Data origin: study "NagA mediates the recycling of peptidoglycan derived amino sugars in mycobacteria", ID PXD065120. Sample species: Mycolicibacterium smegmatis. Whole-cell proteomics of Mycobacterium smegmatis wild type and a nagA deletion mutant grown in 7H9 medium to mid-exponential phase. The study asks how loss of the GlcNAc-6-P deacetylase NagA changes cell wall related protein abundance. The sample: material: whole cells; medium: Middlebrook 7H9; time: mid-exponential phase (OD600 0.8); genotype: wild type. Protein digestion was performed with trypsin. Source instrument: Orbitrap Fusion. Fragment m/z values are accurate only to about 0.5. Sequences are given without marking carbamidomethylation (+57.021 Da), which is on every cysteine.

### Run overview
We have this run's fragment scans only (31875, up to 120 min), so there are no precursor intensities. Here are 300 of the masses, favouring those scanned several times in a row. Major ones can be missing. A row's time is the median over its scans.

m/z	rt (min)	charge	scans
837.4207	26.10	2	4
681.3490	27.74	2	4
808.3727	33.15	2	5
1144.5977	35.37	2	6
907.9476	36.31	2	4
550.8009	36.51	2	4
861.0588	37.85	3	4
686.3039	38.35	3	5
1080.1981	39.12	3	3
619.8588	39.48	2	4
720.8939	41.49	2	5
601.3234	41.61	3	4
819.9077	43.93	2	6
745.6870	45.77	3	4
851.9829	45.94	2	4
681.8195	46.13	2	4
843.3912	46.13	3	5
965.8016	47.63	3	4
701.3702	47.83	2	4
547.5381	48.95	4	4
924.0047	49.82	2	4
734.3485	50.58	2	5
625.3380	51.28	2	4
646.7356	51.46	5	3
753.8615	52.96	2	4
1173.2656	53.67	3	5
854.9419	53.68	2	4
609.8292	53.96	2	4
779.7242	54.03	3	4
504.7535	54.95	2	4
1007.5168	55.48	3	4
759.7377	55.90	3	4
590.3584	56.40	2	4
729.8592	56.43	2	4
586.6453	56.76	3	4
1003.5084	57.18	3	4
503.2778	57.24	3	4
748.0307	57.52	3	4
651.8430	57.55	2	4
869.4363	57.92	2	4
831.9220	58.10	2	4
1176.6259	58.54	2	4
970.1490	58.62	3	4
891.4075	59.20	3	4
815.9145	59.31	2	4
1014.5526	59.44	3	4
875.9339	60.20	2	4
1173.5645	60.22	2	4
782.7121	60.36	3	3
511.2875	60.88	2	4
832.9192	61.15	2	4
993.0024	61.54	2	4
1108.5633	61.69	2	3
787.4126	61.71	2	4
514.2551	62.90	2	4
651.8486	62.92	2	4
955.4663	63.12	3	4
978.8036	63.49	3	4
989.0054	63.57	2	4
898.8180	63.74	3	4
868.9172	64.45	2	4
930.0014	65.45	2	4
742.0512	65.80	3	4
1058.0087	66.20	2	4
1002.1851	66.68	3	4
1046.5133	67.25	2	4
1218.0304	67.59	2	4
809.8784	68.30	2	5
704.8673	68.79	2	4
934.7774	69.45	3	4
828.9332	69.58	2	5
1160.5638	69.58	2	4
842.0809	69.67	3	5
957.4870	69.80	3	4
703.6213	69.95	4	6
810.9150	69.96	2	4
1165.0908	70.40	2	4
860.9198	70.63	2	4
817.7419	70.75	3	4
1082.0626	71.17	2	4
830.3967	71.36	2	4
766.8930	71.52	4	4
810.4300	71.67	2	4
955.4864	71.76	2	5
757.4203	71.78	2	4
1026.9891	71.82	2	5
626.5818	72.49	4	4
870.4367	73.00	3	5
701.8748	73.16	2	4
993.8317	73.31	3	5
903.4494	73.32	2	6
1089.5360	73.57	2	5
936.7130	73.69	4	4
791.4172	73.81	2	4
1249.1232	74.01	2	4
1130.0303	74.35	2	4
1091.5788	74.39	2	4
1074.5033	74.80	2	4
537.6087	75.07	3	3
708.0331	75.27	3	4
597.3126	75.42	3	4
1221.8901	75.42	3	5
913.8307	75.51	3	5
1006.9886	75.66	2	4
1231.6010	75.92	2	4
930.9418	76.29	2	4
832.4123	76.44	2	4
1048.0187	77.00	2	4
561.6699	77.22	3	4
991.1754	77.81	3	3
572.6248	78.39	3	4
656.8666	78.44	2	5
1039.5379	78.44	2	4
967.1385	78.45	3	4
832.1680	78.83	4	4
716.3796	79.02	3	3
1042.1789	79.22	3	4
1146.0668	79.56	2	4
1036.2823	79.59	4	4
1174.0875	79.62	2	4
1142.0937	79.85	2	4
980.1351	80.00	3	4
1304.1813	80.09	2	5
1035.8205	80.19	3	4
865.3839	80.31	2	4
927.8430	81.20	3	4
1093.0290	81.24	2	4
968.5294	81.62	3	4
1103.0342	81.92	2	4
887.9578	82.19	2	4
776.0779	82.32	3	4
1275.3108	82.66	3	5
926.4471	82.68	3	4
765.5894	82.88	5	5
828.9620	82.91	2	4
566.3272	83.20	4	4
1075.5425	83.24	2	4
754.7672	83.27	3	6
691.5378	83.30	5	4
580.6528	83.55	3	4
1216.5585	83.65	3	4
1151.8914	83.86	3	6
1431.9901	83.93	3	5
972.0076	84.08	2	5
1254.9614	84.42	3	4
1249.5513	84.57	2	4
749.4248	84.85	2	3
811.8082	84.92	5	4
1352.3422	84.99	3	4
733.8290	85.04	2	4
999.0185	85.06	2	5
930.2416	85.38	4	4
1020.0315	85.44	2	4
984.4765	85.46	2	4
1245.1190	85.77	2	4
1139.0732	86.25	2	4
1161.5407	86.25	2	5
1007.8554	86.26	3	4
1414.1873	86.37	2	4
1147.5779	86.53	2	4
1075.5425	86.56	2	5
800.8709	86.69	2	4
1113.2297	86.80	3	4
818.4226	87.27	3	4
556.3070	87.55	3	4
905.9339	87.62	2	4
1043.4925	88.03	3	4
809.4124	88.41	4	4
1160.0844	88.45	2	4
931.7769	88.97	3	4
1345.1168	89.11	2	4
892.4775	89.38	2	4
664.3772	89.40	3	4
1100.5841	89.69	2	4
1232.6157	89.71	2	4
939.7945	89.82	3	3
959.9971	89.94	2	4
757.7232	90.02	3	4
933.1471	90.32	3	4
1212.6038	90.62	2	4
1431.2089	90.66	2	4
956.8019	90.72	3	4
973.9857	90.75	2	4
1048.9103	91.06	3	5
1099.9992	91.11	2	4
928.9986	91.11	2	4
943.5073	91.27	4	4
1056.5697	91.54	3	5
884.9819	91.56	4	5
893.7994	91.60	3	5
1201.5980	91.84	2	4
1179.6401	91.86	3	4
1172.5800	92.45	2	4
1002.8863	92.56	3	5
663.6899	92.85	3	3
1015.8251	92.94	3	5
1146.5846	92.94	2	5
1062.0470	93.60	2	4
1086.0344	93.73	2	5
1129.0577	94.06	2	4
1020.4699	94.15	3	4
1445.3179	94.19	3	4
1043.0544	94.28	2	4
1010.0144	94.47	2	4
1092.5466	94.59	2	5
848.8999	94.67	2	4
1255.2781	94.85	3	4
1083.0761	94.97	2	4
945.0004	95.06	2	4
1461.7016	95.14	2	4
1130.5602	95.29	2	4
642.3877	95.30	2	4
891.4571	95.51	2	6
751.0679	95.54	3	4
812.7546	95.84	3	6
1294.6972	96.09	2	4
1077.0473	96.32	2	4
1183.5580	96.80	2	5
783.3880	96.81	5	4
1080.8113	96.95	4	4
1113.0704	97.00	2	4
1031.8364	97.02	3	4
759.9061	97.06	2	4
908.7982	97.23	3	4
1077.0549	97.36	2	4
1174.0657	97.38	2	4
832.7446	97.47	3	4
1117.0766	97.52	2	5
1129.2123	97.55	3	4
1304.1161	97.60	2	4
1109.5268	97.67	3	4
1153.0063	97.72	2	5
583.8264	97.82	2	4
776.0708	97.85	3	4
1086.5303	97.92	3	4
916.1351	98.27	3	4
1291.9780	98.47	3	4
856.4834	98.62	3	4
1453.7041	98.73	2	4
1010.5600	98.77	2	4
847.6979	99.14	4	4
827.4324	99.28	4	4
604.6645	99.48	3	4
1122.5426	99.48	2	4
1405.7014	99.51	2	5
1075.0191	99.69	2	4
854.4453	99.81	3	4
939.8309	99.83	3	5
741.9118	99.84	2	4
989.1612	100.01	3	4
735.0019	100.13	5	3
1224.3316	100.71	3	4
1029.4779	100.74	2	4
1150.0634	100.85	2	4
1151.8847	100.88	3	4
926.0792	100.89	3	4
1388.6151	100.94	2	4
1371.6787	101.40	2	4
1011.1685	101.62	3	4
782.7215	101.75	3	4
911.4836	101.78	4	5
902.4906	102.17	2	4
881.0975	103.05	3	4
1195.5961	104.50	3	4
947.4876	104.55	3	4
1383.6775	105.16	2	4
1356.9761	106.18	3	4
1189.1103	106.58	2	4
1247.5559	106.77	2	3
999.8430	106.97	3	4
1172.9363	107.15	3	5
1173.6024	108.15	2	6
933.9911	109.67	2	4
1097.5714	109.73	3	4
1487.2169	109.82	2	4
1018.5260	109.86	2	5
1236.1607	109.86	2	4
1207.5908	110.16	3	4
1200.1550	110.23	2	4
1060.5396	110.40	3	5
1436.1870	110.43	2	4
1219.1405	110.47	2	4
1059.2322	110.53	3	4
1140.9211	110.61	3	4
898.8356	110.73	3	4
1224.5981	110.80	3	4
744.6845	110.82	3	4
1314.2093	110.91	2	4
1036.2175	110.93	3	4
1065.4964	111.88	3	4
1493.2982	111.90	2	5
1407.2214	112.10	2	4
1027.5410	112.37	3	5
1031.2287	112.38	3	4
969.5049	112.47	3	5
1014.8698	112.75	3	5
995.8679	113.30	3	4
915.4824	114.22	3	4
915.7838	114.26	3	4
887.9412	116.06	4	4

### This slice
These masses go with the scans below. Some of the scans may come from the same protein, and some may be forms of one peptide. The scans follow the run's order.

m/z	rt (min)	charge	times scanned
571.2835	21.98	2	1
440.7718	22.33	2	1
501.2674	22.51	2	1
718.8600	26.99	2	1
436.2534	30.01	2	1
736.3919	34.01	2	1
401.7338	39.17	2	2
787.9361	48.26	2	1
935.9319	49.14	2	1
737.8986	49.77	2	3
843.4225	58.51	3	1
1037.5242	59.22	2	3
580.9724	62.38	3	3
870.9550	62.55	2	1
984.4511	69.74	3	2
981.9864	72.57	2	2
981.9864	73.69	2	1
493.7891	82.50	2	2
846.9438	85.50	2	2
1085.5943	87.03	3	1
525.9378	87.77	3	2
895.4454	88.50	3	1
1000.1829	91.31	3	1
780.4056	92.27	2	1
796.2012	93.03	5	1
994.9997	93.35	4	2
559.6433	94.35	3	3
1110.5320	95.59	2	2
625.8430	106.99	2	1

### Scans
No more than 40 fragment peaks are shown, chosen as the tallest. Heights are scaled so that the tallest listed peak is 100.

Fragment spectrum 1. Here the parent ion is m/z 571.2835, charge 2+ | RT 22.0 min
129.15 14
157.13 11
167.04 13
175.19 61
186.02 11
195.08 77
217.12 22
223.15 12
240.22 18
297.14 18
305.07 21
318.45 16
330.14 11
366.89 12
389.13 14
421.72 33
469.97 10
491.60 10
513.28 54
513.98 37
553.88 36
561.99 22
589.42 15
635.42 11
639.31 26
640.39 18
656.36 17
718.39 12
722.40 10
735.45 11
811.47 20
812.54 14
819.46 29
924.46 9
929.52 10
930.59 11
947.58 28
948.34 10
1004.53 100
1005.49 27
Interpretation: HGQTELSVDR
Confidence: 0.99
From: Phosphoglycerate mutase (MSMEG_4305, A0R094)
Fragment matches: 157.13 = y1-H2O, 167.04 = a2, 175.19 = y1, 195.08 = b2, 305.07 = b3-H2O, 389.13 = y3, 589.42 = y5, 718.39 = y6, 735.45 = b7-H2O, 819.46 = y7, 929.52 = y8-H2O, 947.58 = y8, 1004.53 = y9, 1005.49 = y9 13C

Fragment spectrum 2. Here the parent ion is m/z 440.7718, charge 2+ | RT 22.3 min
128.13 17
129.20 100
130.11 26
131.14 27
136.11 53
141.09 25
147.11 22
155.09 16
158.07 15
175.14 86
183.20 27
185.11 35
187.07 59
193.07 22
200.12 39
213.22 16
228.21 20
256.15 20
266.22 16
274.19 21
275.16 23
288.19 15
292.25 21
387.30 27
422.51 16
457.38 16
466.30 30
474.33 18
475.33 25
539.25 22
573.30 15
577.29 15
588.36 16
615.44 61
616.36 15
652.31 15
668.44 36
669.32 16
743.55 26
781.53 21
Interpretation: HKIDVLR
Confidence: 0.99
From: Monooxygenase (MSMEG_1749, A0QT84)
Fragment matches: 158.07 = y1-NH3, 175.14 = y1, 266.22 = b2, 288.19 = y2, 387.30 = y3, 615.44 = y5, 616.36 = y5 13C, 743.55 = y6

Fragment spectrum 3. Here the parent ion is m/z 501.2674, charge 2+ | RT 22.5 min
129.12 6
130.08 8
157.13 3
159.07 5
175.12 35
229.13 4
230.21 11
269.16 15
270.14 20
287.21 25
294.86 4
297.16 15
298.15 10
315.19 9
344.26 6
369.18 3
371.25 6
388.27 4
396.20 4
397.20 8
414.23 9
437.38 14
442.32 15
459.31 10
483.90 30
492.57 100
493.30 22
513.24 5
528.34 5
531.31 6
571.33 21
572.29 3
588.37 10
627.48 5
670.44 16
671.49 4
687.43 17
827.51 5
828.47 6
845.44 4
Interpretation: QWVEAGRR
Confidence: 0.99
From: Nucleoid-associated protein Lsr2 (lsr2, I7GA06)
Fragment matches: 157.13 = y1-H2O, 159.07 = Imm-W, 175.12 = y1, 230.21 = y4++, 287.21 = a2, 294.86 = y5++, 297.16 = b2-H2O, 315.19 = b2, 344.26 = y6++, 371.25 = y3-NH3, 388.27 = y3, 396.20 = b3-H2O, 397.20 = b3-NH3, 414.23 = b3, 437.38 = y7++, 442.32 = y4-NH3, 459.31 = y4, 492.57 = precursor-H2O++, 571.33 = y5-NH3, 572.29 = y5-NH3 13C, 588.37 = y5, 670.44 = y6-NH3, 687.43 = y6, 827.51 = b7

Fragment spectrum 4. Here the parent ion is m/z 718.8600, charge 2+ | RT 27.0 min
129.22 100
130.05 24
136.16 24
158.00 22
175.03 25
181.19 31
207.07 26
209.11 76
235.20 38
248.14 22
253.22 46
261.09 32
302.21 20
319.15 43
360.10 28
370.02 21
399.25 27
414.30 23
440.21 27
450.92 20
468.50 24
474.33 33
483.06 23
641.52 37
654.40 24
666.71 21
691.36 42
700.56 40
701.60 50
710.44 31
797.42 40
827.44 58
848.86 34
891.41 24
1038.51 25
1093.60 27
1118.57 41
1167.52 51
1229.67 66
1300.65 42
Interpretation: IREFAETAAESGR
Confidence: 0.99
From: ATP-binding protein (MSMEI_0984, I7FAX8)
Fragment matches: 175.03 = y1, 253.22 = b2-NH3, 302.21 = y3-NH3, 319.15 = y3, 399.25 = b3, 450.92 = b8-H2O++, 691.36 = y7, 891.41 = y9, 1038.51 = y10, 1118.57 = b10, 1167.52 = y11

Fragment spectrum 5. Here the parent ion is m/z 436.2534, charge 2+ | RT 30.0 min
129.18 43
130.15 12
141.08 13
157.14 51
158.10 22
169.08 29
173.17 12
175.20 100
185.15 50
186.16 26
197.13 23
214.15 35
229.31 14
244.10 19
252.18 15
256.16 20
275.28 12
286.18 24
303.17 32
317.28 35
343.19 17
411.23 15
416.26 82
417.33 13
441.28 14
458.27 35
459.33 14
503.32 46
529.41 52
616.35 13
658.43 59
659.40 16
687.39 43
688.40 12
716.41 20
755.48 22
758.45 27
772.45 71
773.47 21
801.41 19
Interpretation: VNELLQR
Confidence: 0.99
From: Uracil-DNA glycosylase (ung, A0QV01)
Fragment matches: 157.14 = y1-H2O, 175.20 = y1, 197.13 = b2-NH3, 214.15 = b2, 286.18 = y2-NH3, 303.17 = y2, 343.19 = b3, 416.26 = y3, 417.33 = y3 13C, 529.41 = y4, 658.43 = y5, 659.40 = y5 13C, 755.48 = y6-NH3, 772.45 = y6, 773.47 = y6 13C

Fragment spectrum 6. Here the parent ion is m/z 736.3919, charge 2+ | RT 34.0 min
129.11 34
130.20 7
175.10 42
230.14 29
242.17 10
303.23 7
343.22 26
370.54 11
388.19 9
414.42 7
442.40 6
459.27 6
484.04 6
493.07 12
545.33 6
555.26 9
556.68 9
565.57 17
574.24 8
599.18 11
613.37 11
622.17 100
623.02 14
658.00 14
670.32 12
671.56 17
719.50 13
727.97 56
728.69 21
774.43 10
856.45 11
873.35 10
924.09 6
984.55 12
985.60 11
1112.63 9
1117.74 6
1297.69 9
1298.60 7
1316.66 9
Against scan 3, this peptide measures about 470.25 Da heavier. Shared peaks include scan 3's y1, y3 and y4. Shifted by that mass: that scan's b7 to 1297.69 (b11 here).
Interpretation: NDLKQWVEAGRR
Confidence: 0.99
From: Nucleoid-associated protein Lsr2 (lsr2, I7GA06)
Fragment matches: 175.10 = y1, 230.14 = b2, 343.22 = b3, 388.19 = y3, 442.40 = y4-NH3, 459.27 = y4, 565.57 = y9++, 599.18 = b5, 622.17 = y10++, 670.32 = y6-NH3 or y11-H2O++, 856.45 = y7-NH3 or a7, 873.35 = y7, 984.55 = y8-NH3, 1112.63 = y9-NH3, 1297.69 = b11, 1298.60 = b11 13C

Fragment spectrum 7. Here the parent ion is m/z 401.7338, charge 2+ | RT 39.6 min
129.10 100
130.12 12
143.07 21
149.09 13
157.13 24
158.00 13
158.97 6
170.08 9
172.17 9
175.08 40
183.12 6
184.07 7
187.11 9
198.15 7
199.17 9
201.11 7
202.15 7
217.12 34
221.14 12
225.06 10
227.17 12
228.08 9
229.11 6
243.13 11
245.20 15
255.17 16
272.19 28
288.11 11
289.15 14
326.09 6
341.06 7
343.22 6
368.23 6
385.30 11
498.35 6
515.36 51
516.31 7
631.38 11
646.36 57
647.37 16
Interpretation: GVMLLNR
Confidence: 0.95
From: Uracil-DNA glycosylase (ung, A0QV01)
Fragment matches: 129.10 = a2, 157.13 = b2, 175.08 = y1, 272.19 = y2-NH3, 288.11 = b3, 289.15 = y2, 385.30 = y3-NH3, 498.35 = y4-NH3, 515.36 = y4, 516.31 = y4 13C, 646.36 = y5, 647.37 = y5 13C

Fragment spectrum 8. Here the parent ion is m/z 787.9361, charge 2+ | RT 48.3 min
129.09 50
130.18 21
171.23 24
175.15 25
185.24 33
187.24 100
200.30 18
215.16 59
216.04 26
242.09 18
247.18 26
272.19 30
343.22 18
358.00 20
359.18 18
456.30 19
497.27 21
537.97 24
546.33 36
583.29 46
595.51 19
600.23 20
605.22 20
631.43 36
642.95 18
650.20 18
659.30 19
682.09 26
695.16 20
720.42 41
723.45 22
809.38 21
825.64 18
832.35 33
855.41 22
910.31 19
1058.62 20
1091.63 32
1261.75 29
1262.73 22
Interpretation: TLVGIAANDHPTLPR
Confidence: 0.99
From: Monoacylglycerol lipase (MSMEG_0220, A0QNZ7)
Fragment matches: 175.15 = y1, 187.24 = a2, 215.16 = b2, 272.19 = y2, 343.22 = a4, 456.30 = a5, 546.33 = y10++, 583.29 = y5, 631.43 = y12++, 720.42 = y6, 723.45 = b8-NH3, 855.41 = b9, 1091.63 = y10, 1261.75 = y12, 1262.73 = y12 13C

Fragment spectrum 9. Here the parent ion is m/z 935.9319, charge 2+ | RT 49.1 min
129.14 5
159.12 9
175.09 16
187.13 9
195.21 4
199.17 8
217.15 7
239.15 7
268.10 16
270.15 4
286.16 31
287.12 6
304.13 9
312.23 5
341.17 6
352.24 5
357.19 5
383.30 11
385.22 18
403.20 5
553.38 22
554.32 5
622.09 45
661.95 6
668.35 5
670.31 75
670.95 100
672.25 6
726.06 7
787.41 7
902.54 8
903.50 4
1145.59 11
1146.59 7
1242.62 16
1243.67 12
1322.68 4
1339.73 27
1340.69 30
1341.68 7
Interpretation: DTSVEPPGGESFDAVAHR
Confidence: 0.99
From: Phosphoglycerate mutase (MSMEG_4305, A0R094)
Fragment matches: 175.09 = y1, 199.17 = b2-H2O, 217.15 = b2, 286.16 = b3-H2O, 304.13 = b3, 312.23 = y2, 383.30 = y3, 385.22 = b4-H2O, 403.20 = b4, 553.38 = y5, 554.32 = y5 13C, 622.09 = y12++, 668.35 = y6, 670.31 = y13++, 726.06 = y14-H2O++, 902.54 = y8, 903.50 = y8 13C, 1145.59 = y11, 1146.59 = y11 13C, 1242.62 = y12, 1243.67 = y12 13C, 1322.68 = y13-NH3, 1339.73 = y13

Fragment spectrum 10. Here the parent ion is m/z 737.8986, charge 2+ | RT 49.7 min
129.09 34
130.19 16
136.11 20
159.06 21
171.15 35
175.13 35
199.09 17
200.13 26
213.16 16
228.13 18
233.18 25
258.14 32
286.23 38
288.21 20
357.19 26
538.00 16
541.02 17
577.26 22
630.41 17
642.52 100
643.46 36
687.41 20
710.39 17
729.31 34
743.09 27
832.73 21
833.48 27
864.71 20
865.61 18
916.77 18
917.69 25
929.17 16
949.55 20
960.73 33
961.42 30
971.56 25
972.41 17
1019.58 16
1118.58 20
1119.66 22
Interpretation: TPSAFTLDPEIKR
Confidence: 0.99
From: ATP-binding protein (MSMEI_0984, I7FAX8)
Fragment matches: 171.15 = a2, 175.13 = y1, 199.09 = b2, 258.14 = a3, 286.23 = b3, 357.19 = b4, 577.26 = a6, 642.52 = y5, 643.46 = y5 13C, 687.41 = y12++, 729.31 = precursor-H2O++, 833.48 = b8, 971.56 = y8, 972.41 = y8 13C, 1118.58 = y9

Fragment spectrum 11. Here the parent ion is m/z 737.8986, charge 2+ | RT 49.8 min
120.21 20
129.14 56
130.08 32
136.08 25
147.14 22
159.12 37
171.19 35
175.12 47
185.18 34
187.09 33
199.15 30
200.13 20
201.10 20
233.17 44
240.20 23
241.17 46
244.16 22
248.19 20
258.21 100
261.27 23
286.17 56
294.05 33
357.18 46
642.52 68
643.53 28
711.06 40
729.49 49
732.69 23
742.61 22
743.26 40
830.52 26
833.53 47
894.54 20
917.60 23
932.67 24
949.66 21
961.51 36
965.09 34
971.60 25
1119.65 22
Same precursor as scan 10 and at about the same time. Recurring here: scan 10's b2, b3, b4, b8, y1, y5 and y8.
Interpretation: TPSAFTLDPEIKR
Confidence: 0.99
From: ATP-binding protein (MSMEI_0984, I7FAX8)
Fragment matches: 120.21 = Imm-F, 171.19 = a2, 175.12 = y1, 199.15 = b2, 258.21 = a3, 286.17 = b3, 357.18 = b4, 642.52 = y5, 643.53 = y5 13C, 833.53 = b8, 971.60 = y8

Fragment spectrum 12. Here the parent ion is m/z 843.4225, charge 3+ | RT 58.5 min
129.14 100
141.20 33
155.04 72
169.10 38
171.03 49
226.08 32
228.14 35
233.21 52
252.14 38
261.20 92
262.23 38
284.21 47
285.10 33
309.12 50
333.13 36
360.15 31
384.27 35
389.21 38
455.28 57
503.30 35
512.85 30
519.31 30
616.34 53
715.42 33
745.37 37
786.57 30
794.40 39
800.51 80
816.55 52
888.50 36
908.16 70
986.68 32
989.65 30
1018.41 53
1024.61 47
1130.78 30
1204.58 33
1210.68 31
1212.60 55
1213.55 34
Interpretation: GNPGPAGYGAVVYDADHATVLAERK
Confidence: 0.99
From: Phosphoglycerate mutase (MSMEG_4305, A0R094)
Fragment matches: 129.14 = y1-H2O, 503.30 = y4, 616.34 = y5, 715.42 = y6, 745.37 = y13++, 786.57 = y23+++, 794.40 = y14++, 816.55 = y7, 908.16 = y17++, 989.65 = y18++, 1018.41 = y19++, 1024.61 = y9, 1130.78 = y22++, 1210.68 = y11

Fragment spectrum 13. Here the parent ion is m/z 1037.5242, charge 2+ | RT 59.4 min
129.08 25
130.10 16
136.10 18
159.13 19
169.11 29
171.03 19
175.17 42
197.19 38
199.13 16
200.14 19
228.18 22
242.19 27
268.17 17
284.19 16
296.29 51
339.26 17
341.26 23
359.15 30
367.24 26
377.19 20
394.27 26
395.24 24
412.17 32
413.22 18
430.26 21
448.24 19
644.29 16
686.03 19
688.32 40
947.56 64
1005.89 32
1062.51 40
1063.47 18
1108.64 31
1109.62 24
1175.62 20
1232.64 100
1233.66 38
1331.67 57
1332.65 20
Interpretation: STSTAPVVVGIDGSDSAVNAAR
Confidence: 0.90
From: Universal stress protein family protein (MSMEG_5733, A0R478)
Fragment matches: 171.03 = b2-H2O, 175.17 = y1, 228.18 = y2-H2O, 359.15 = b4-H2O, 377.19 = b4, 430.26 = b5-H2O, 448.24 = b5, 644.29 = b7, 688.32 = y7, 947.56 = y10, 1062.51 = y11, 1063.47 = y11 13C, 1175.62 = y12, 1232.64 = y13, 1233.66 = y13 13C, 1331.67 = y14, 1332.65 = y14 13C

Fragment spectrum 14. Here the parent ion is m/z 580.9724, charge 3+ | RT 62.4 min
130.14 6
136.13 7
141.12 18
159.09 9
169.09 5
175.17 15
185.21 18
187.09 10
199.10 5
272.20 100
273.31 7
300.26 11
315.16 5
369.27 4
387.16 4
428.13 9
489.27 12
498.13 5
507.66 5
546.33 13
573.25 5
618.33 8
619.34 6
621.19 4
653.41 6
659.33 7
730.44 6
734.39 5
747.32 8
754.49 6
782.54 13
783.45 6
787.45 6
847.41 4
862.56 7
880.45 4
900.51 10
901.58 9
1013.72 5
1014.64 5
Interpretation: TARPLNELVEEGWAR
Confidence: 0.90
From: Uracil-DNA glycosylase (ung, A0QV01)
Fragment matches: 159.09 = Imm-W, 175.17 = y1, 489.27 = y4, 618.33 = y5, 653.41 = b6, 730.44 = y6-NH3, 747.32 = y6, 782.54 = b7, 783.45 = b7 13C

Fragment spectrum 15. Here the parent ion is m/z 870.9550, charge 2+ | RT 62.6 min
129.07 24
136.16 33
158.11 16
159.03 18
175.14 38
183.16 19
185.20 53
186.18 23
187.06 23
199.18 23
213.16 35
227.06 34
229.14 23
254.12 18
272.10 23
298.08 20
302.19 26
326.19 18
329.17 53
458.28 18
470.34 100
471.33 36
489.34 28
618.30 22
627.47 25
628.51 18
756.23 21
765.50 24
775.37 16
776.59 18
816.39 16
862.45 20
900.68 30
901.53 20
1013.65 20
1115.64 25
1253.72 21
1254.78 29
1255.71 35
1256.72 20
Same neutral mass as scan 14, at another charge and at about the same time. Shared peaks include that scan's y1, y4 and y5.
Interpretation: TARPLNELVEEGWAR
Confidence: 0.90
From: Uracil-DNA glycosylase (ung, A0QV01)
Fragment matches: 158.11 = y1-NH3, 159.03 = Imm-W, 175.14 = y1, 229.14 = y2-NH3, 329.17 = b3, 489.34 = y4, 618.30 = y5, 765.50 = b7-NH3

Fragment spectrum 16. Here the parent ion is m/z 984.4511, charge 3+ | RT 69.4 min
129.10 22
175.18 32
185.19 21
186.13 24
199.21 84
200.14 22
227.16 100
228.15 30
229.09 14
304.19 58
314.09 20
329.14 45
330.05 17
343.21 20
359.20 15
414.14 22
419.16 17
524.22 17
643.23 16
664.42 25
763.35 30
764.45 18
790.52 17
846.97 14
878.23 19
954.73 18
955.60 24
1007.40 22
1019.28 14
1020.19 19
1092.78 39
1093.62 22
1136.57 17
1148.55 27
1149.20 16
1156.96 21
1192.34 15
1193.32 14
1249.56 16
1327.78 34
Interpretation: ILVENAQFESEIDADAAKEDAASDDER
Confidence: 0.90
From: ATP synthase epsilon chain (atpC, A0R1Z9)
Fragment matches: 175.18 = y1, 199.21 = a2, 227.16 = b2, 304.19 = y2, 419.16 = y3, 763.35 = y7, 764.45 = y7 13C, 878.23 = y8, 954.73 = y18++, 1007.40 = y9, 1019.28 = y19++, 1092.78 = y20++, 1156.96 = y21++ or b22-H2O++, 1192.34 = y22++

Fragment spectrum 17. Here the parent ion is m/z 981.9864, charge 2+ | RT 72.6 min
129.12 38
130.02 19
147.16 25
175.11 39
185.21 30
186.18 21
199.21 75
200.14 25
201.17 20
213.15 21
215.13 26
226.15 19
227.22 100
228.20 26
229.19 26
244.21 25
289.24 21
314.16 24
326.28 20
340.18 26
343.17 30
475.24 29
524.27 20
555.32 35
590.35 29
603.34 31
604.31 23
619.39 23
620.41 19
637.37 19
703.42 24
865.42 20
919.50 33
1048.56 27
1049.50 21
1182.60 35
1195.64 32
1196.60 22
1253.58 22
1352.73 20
Interpretation: ILVENAQFESEIDADAAK
Confidence: 0.99
From: ATP synthase epsilon chain (atpC, A0R1Z9)
Fragment matches: 129.12 = y1-H2O, 147.16 = y1, 199.21 = a2, 227.22 = b2, 289.24 = y3, 326.28 = b3, 475.24 = y5, 590.35 = y6, 703.42 = y7, 919.50 = y9, 1048.56 = y10, 1049.50 = y10 13C, 1195.64 = y11, 1196.60 = y11 13C

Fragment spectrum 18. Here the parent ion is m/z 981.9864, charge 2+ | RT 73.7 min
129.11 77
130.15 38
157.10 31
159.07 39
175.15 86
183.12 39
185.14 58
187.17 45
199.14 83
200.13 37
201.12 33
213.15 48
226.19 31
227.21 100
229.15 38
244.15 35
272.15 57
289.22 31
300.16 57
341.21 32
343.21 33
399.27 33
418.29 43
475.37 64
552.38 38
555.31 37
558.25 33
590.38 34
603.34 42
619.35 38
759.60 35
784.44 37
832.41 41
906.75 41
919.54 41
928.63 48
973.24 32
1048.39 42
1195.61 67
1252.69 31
The same precursor as scan 17. Shared peaks include scan 17's b2, y3, y5, y6, y9, y10 and y11.
Interpretation: ILVENAQFESEIDADAAK
Confidence: 0.90
From: ATP synthase epsilon chain (atpC, A0R1Z9)
Fragment matches: 129.11 = y1-H2O, 199.14 = a2, 227.21 = b2, 289.22 = y3, 475.37 = y5, 552.38 = b5-NH3, 590.38 = y6, 832.41 = y8, 919.54 = y9, 973.24 = precursor-H2O++, 1048.39 = y10, 1195.61 = y11

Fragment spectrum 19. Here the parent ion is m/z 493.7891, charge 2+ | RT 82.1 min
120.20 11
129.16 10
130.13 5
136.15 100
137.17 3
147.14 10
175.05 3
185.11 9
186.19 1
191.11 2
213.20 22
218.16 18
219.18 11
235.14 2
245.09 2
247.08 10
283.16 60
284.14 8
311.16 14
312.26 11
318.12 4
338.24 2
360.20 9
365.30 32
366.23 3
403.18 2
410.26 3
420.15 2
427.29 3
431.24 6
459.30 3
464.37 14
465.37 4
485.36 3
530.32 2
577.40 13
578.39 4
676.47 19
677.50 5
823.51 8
Interpretation: YFVLVFAK
Confidence: 0.99
From: Methyltransferase type 11 (MSMEI_6074, I7FMH0)
Fragment matches: 120.20 = Imm-F, 129.16 = y1-H2O, 147.14 = y1, 218.16 = y2, 283.16 = a2, 311.16 = b2, 365.30 = y3, 366.23 = y3 13C, 410.26 = b3, 464.37 = y4, 465.37 = y4 13C, 577.40 = y5, 578.39 = y5 13C, 676.47 = y6, 677.50 = y6 13C, 823.51 = y7

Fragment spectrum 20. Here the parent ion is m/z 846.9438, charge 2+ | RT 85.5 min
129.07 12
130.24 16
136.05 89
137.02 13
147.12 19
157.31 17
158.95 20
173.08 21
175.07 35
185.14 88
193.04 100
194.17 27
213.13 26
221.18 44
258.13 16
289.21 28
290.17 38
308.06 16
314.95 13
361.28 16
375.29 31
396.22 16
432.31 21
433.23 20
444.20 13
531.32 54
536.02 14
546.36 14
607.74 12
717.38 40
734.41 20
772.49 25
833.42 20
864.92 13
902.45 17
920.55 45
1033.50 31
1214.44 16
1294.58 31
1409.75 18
Interpretation: IAVDGGFLSVTEETVR
Confidence: 0.99
From: ATP synthase epsilon chain (atpC, A0R1Z9)
Fragment matches: 157.31 = a2 or y1-H2O, 175.07 = y1, 185.14 = b2, 375.29 = y3, 717.38 = y6-NH3, 734.41 = y6, 833.42 = y7, 902.45 = y8-H2O, 920.55 = y8, 1033.50 = y9, 1294.58 = y12, 1409.75 = y13

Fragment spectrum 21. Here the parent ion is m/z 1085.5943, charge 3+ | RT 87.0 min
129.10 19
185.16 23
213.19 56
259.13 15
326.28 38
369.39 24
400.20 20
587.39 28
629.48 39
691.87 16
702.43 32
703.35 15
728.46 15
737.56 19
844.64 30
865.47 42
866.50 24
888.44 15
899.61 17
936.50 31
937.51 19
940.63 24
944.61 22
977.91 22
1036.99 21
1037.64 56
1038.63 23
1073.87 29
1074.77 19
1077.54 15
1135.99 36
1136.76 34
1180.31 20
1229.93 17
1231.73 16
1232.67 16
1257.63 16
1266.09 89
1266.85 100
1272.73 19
Interpretation: VLIVGQDPYPTPGHAVGLSFSVAPDVRPLPR
Confidence: 0.60
From: Uracil-DNA glycosylase (ung, A0QV01), if the peptide is right
Fragment matches: 185.16 = a2, 213.19 = b2, 326.28 = b3, 369.39 = y6++, 737.56 = y6, 944.61 = y27+++, 1036.99 = y20++, 1135.99 = y22++, 1266.09 = y24++

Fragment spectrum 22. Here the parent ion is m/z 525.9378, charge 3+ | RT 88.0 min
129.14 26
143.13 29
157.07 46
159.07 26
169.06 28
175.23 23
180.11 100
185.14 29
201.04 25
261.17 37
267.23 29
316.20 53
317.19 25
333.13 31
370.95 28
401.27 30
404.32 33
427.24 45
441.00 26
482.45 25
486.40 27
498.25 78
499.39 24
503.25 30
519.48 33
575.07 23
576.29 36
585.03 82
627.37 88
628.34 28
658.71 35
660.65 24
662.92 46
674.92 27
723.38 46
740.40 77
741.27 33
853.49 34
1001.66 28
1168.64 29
Interpretation: IM[Oxidation]FPAFLLEAHRD
Confidence: 0.99
From: Methyltransferase type 11 (MSMEI_6074, I7FMH0)
Fragment matches: 261.17 = b2, 370.95 = y6++, 427.24 = y3, 498.25 = y4, 499.39 = y4 13C, 576.29 = b5, 585.03 = y10++, 627.37 = y5, 628.34 = y5 13C, 658.71 = y11++, 723.38 = b6, 740.40 = y6, 741.27 = y6 13C, 853.49 = y7, 1168.64 = y10

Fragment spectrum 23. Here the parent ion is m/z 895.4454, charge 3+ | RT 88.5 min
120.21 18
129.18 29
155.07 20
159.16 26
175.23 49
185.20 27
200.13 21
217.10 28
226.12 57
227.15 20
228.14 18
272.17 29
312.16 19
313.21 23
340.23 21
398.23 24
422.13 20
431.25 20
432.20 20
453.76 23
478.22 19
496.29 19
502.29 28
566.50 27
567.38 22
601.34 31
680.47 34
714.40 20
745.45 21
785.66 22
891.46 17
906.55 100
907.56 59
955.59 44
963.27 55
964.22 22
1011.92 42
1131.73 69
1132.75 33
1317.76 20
Interpretation: GDTGFQGPPPWNIGEPQPELAALHR
Confidence: 0.90
From: Methyltransferase type 11 (MSMEI_6074, I7FMH0)
Fragment matches: 120.21 = Imm-F, 155.07 = b2-H2O, 159.16 = Imm-W, 175.23 = y1, 312.16 = y2, 313.21 = b4-H2O, 453.76 = y8++, 478.22 = b5, 496.29 = y4, 566.50 = y10++, 567.38 = y5, 680.47 = y6, 785.66 = y21+++, 906.55 = y8, 907.56 = y8 13C, 963.27 = y17++, 1011.92 = y18++, 1131.73 = y10, 1132.75 = y10 13C, 1317.76 = y12

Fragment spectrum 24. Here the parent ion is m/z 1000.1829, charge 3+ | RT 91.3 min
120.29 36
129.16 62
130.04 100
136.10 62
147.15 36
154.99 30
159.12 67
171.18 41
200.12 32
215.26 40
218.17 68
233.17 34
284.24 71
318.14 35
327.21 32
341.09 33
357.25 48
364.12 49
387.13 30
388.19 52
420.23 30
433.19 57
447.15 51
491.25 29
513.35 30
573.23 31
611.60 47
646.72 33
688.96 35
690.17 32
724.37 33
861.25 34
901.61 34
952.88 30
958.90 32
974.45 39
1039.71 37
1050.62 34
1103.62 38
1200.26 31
Interpretation: YPGEYSAMVLSGPAVNAHDGVSPVLVAVAK
Confidence: 0.90
From: Monoacylglycerol lipase (MSMEG_0220, A0QNZ7)
Fragment matches: 129.16 = y1-H2O, 136.10 = Imm-Y, 147.15 = y1, 159.12 = y3++, 200.12 = y2-H2O, 218.17 = y2, 233.17 = a2, 318.14 = b3, 388.19 = y4, 447.15 = b4, 1039.71 = y11, 1050.62 = y22++, 1200.26 = b24++

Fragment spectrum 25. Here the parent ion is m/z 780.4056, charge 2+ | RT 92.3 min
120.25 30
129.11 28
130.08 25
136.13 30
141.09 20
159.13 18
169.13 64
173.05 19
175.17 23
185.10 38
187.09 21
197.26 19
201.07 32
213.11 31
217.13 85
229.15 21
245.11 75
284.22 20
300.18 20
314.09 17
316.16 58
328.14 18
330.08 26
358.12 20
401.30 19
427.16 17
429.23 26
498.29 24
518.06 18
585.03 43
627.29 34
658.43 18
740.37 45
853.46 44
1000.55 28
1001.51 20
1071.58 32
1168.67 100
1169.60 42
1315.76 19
Against scan 22, the neutral mass is about 15.99 Da lighter. The peaks in common include that scan's y3, y4, y5, y6, y7, y10, y10++ and y11++. Shifted by that mass: that scan's b2 to 245.11.
Interpretation: IMFPAFLLEAHRD
Confidence: 0.99
From: Methyltransferase type 11 (MSMEI_6074, I7FMH0)
Fragment matches: 120.25 = Imm-F, 217.13 = a2, 245.11 = b2, 427.16 = y3, 498.29 = y4, 585.03 = y10++, 627.29 = y5, 658.43 = y11++, 740.37 = y6, 853.46 = y7, 1000.55 = y8, 1001.51 = y8 13C, 1071.58 = y9, 1168.67 = y10, 1169.60 = y10 13C, 1315.76 = y11

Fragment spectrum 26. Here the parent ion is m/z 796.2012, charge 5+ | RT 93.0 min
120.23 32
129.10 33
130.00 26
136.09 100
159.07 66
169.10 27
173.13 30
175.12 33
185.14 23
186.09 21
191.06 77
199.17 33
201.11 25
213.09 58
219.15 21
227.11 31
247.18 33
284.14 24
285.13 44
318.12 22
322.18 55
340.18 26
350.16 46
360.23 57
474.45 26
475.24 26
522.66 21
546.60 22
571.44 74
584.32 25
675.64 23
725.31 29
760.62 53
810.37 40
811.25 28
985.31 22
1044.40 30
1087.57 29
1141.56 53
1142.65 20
Interpretation: YWVVDDIRPAFIHANAVVFPDAPELPPHGYDDKGR
Confidence: 0.60
From: Methyltransferase type 11 (MSMEI_6074, I7FMH0), if the peptide is right
Fragment matches: 120.23 = Imm-F, 136.09 = Imm-Y, 159.07 = Imm-W, 175.12 = y1, 322.18 = a2, 350.16 = b2, 360.23 = y3, 474.45 = y8++, 475.24 = y4, 522.66 = y9++, 571.44 = y10++, 810.37 = y7, 1044.40 = y9, 1141.56 = y10, 1142.65 = y10 13C

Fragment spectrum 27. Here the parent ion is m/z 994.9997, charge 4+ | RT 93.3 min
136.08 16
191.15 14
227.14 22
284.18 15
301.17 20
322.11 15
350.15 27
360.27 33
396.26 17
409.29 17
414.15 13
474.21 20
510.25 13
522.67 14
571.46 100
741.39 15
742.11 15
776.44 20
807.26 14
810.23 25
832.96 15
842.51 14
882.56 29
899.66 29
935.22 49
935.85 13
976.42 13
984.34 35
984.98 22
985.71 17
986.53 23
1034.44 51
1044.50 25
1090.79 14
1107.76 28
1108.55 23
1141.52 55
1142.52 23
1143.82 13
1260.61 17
Interpretation: YWVVDDIRPAFIHANAVVFPDAPELPPHGYDDKGR
Confidence: 0.90
From: Methyltransferase type 11 (MSMEI_6074, I7FMH0)
Fragment matches: 136.08 = Imm-Y, 322.11 = a2, 350.15 = b2, 360.27 = y3, 474.21 = y8++, 522.67 = y9++, 571.46 = y10++, 776.44 = y14++, 807.26 = b13++, 810.23 = y7, 842.51 = b14++, 882.56 = y16++, 899.66 = b15++, 935.22 = b16++, 984.34 = b17++, 1034.44 = b18++, 1044.50 = y9, 1090.79 = y20++, 1107.76 = b19++, 1141.52 = y10, 1142.52 = y10 13C

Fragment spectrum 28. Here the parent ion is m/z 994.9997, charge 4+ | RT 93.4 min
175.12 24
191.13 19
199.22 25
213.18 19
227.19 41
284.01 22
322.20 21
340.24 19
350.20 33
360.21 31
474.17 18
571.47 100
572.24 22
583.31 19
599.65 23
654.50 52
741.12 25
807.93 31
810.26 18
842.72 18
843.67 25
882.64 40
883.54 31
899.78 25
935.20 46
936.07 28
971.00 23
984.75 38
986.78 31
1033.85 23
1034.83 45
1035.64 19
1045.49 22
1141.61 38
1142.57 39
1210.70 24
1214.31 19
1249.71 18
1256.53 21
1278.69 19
The same precursor as scan 27 and at about the same time. Shared peaks include scan 27's b16++, b17++, y3, y7, y8++, y10, y10++ and y16++.
Interpretation: YWVVDDIRPAFIHANAVVFPDAPELPPHGYDDKGR
Confidence: 0.90
From: Methyltransferase type 11 (MSMEI_6074, I7FMH0)
Fragment matches: 175.12 = y1, 322.20 = a2, 350.20 = b2, 360.21 = y3, 474.17 = y8++, 571.47 = y10++, 741.12 = y13++, 810.26 = y7, 842.72 = b14++, 882.64 = y16++, 899.78 = b15++, 935.20 = b16++, 984.75 = b17++, 1033.85 = b18++, 1141.61 = y10

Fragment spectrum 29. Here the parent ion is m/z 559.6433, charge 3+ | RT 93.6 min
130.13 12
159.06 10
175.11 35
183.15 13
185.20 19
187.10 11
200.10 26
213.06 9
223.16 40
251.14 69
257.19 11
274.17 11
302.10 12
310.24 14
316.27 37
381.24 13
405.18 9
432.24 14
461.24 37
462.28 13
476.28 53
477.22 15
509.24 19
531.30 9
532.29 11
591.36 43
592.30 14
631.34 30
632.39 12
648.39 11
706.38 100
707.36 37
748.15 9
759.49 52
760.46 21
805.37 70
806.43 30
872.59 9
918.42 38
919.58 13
Interpretation: HIPLVAQLVDDAMVR
Confidence: 0.99
From: ATP synthase epsilon chain (atpC, A0R1Z9)
Fragment matches: 175.11 = y1, 223.16 = a2, 251.14 = b2, 257.19 = y2-NH3, 274.17 = y2, 316.27 = b6++, 405.18 = y3, 461.24 = b4, 462.28 = b4 13C, 476.28 = y4, 477.22 = y4 13C, 591.36 = y5, 592.30 = y5 13C, 631.34 = b6, 632.39 = b6 13C, 706.38 = y6, 707.36 = y6 13C, 759.49 = b7, 760.46 = b7 13C, 805.37 = y7, 806.43 = y7 13C, 872.59 = b8, 918.42 = y8, 919.58 = y8 13C

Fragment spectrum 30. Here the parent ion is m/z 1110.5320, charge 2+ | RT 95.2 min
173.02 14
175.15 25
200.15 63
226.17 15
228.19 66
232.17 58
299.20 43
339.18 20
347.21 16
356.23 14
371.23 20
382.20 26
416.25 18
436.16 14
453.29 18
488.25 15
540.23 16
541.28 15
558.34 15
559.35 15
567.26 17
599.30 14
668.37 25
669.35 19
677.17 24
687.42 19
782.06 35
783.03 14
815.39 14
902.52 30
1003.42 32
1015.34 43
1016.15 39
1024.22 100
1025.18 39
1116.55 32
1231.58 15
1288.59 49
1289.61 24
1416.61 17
Interpretation: NLATASFVQGDITSFTGYDGR
Confidence: 0.99
From: Methyltransferase type 11 (MSMEI_6074, I7FMH0)
Fragment matches: 175.15 = y1, 200.15 = a2, 228.19 = b2, 232.17 = y2, 299.20 = b3, 347.21 = y3, 382.20 = b4-H2O, 453.29 = b5-H2O, 540.23 = b6-H2O, 558.34 = b6, 567.26 = y5, 668.37 = y6, 687.42 = b7-H2O, 815.39 = y7, 902.52 = y8, 1003.42 = y9, 1116.55 = y10, 1231.58 = y11, 1288.59 = y12, 1289.61 = y12 13C, 1416.61 = y13

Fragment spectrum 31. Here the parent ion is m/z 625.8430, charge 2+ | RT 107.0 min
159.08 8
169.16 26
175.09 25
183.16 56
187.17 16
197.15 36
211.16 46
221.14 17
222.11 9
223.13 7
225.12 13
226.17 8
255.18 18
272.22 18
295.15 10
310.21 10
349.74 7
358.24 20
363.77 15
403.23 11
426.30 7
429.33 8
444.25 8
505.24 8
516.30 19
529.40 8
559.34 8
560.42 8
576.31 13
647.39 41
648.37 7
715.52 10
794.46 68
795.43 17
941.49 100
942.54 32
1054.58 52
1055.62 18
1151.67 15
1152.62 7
Interpretation: VPLFFMLMPR
Confidence: 0.99
From: Uncharacterized protein (MSMEI_0387, I7FD99)
Fragment matches: 169.16 = a2, 175.09 = y1, 197.15 = b2, 255.18 = y2-NH3, 272.22 = y2, 310.21 = b3, 403.23 = y3, 429.33 = a4, 516.30 = y4, 576.31 = y9++ or a5, 647.39 = y5, 648.37 = y5 13C, 794.46 = y6, 795.43 = y6 13C, 941.49 = y7, 942.54 = y7 13C, 1054.58 = y8, 1055.62 = y8 13C, 1151.67 = y9, 1152.62 = y9 13C

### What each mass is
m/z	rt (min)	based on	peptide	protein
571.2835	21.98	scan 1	HGQTELSVDR	Phosphoglycerate mutase (A0R094)
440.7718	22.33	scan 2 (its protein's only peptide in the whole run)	HKIDVLR	Monooxygenase (A0QT84) (rests on one peptide)
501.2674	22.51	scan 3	QWVEAGRR	lsr2
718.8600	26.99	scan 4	IREFAETAAESGR	ATP-binding protein (I7FAX8)
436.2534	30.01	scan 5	VNELLQR	ung
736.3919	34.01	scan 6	NDLKQWVEAGRR	lsr2
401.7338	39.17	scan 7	GVMLLNR	ung
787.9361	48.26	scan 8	TLVGIAANDHPTLPR	MSMEG_0220
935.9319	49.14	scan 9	DTSVEPPGGESFDAVAHR	Phosphoglycerate mutase (A0R094)
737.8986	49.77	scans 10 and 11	TPSAFTLDPEIKR	ATP-binding protein (I7FAX8)
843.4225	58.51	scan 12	GNPGPAGYGAVVYDADHATVLAERK	Phosphoglycerate mutase (A0R094)
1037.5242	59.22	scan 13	STSTAPVVVGIDGSDSAVNAAR	Universal stress protein family protein (A0R478)
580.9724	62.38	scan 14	TARPLNELVEEGWAR	ung
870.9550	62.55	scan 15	TARPLNELVEEGWAR	ung
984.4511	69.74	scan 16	ILVENAQFESEIDADAAKEDAASDDER	atpC
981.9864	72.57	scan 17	ILVENAQFESEIDADAAK	atpC
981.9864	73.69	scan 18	ILVENAQFESEIDADAAK	atpC
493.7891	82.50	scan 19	YFVLVFAK	Methyltransferase type 11 (I7FMH0)
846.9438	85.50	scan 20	IAVDGGFLSVTEETVR	atpC
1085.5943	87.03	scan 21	VLIVGQDPYPTPGHAVGLSFSVAPDVRPLPR (uncertain)	ung, if the peptide is right
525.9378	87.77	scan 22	IM[Oxidation]FPAFLLEAHRD	Methyltransferase type 11 (I7FMH0)
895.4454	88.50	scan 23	GDTGFQGPPPWNIGEPQPELAALHR	Methyltransferase type 11 (I7FMH0)
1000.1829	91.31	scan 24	YPGEYSAMVLSGPAVNAHDGVSPVLVAVAK	MSMEG_0220
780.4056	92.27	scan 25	IMFPAFLLEAHRD	Methyltransferase type 11 (I7FMH0)
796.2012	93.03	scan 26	YWVVDDIRPAFIHANAVVFPDAPELPPHGYDDKGR (uncertain)	Methyltransferase type 11 (I7FMH0), if the peptide is right
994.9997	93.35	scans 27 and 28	YWVVDDIRPAFIHANAVVFPDAPELPPHGYDDKGR	Methyltransferase type 11 (I7FMH0)
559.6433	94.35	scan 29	HIPLVAQLVDDAMVR	atpC
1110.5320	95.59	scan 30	NLATASFVQGDITSFTGYDGR	Methyltransferase type 11 (I7FMH0)
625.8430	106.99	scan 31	VPLFFMLMPR	Uncharacterized protein (I7FD99)

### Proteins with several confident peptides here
- Scans 1, 9 and 12: 3 peptides of Phosphoglycerate mutase (MSMEG_4305, A0R094). These scans cover residues 13-37, 173-182 and 275-292 of its 365 residues.
- Scans 3 and 6: 2 peptides of Nucleoid-associated protein Lsr2 (lsr2, I7GA06). These scans cover residues 46-57 of its 114 residues.
- Scans 4, 10 and 11: 2 peptides of ATP-binding protein (MSMEI_0984, I7FAX8). These scans cover residues 116-128 and 147-159 of its 394 residues.
- Scans 5, 7, 14 and 15: 3 peptides of Uracil-DNA glycosylase (ung, A0QV01). These scans cover residues 2-16, 122-128 and 210-216 of its 227 residues. Scan 21 may belong here too.
- Scans 8 and 24: 2 peptides of Monoacylglycerol lipase (MSMEG_0220, A0QNZ7). These scans cover residues 91-105 and 124-153 of its 280 residues.
- Scans 16, 17, 18, 20 and 29: 4 peptides of ATP synthase epsilon chain (atpC, A0R1Z9). These scans cover residues 38-52 and 63-105 of its 121 residues.
- Scans 19, 22, 23, 25, 27, 28 and 30: 5 peptides of Methyltransferase type 11 (MSMEI_6074, I7FMH0). These scans cover residues 29-53, 103-123, 158-165 and 191-238 of its 238 residues. Scan 26 may belong here too.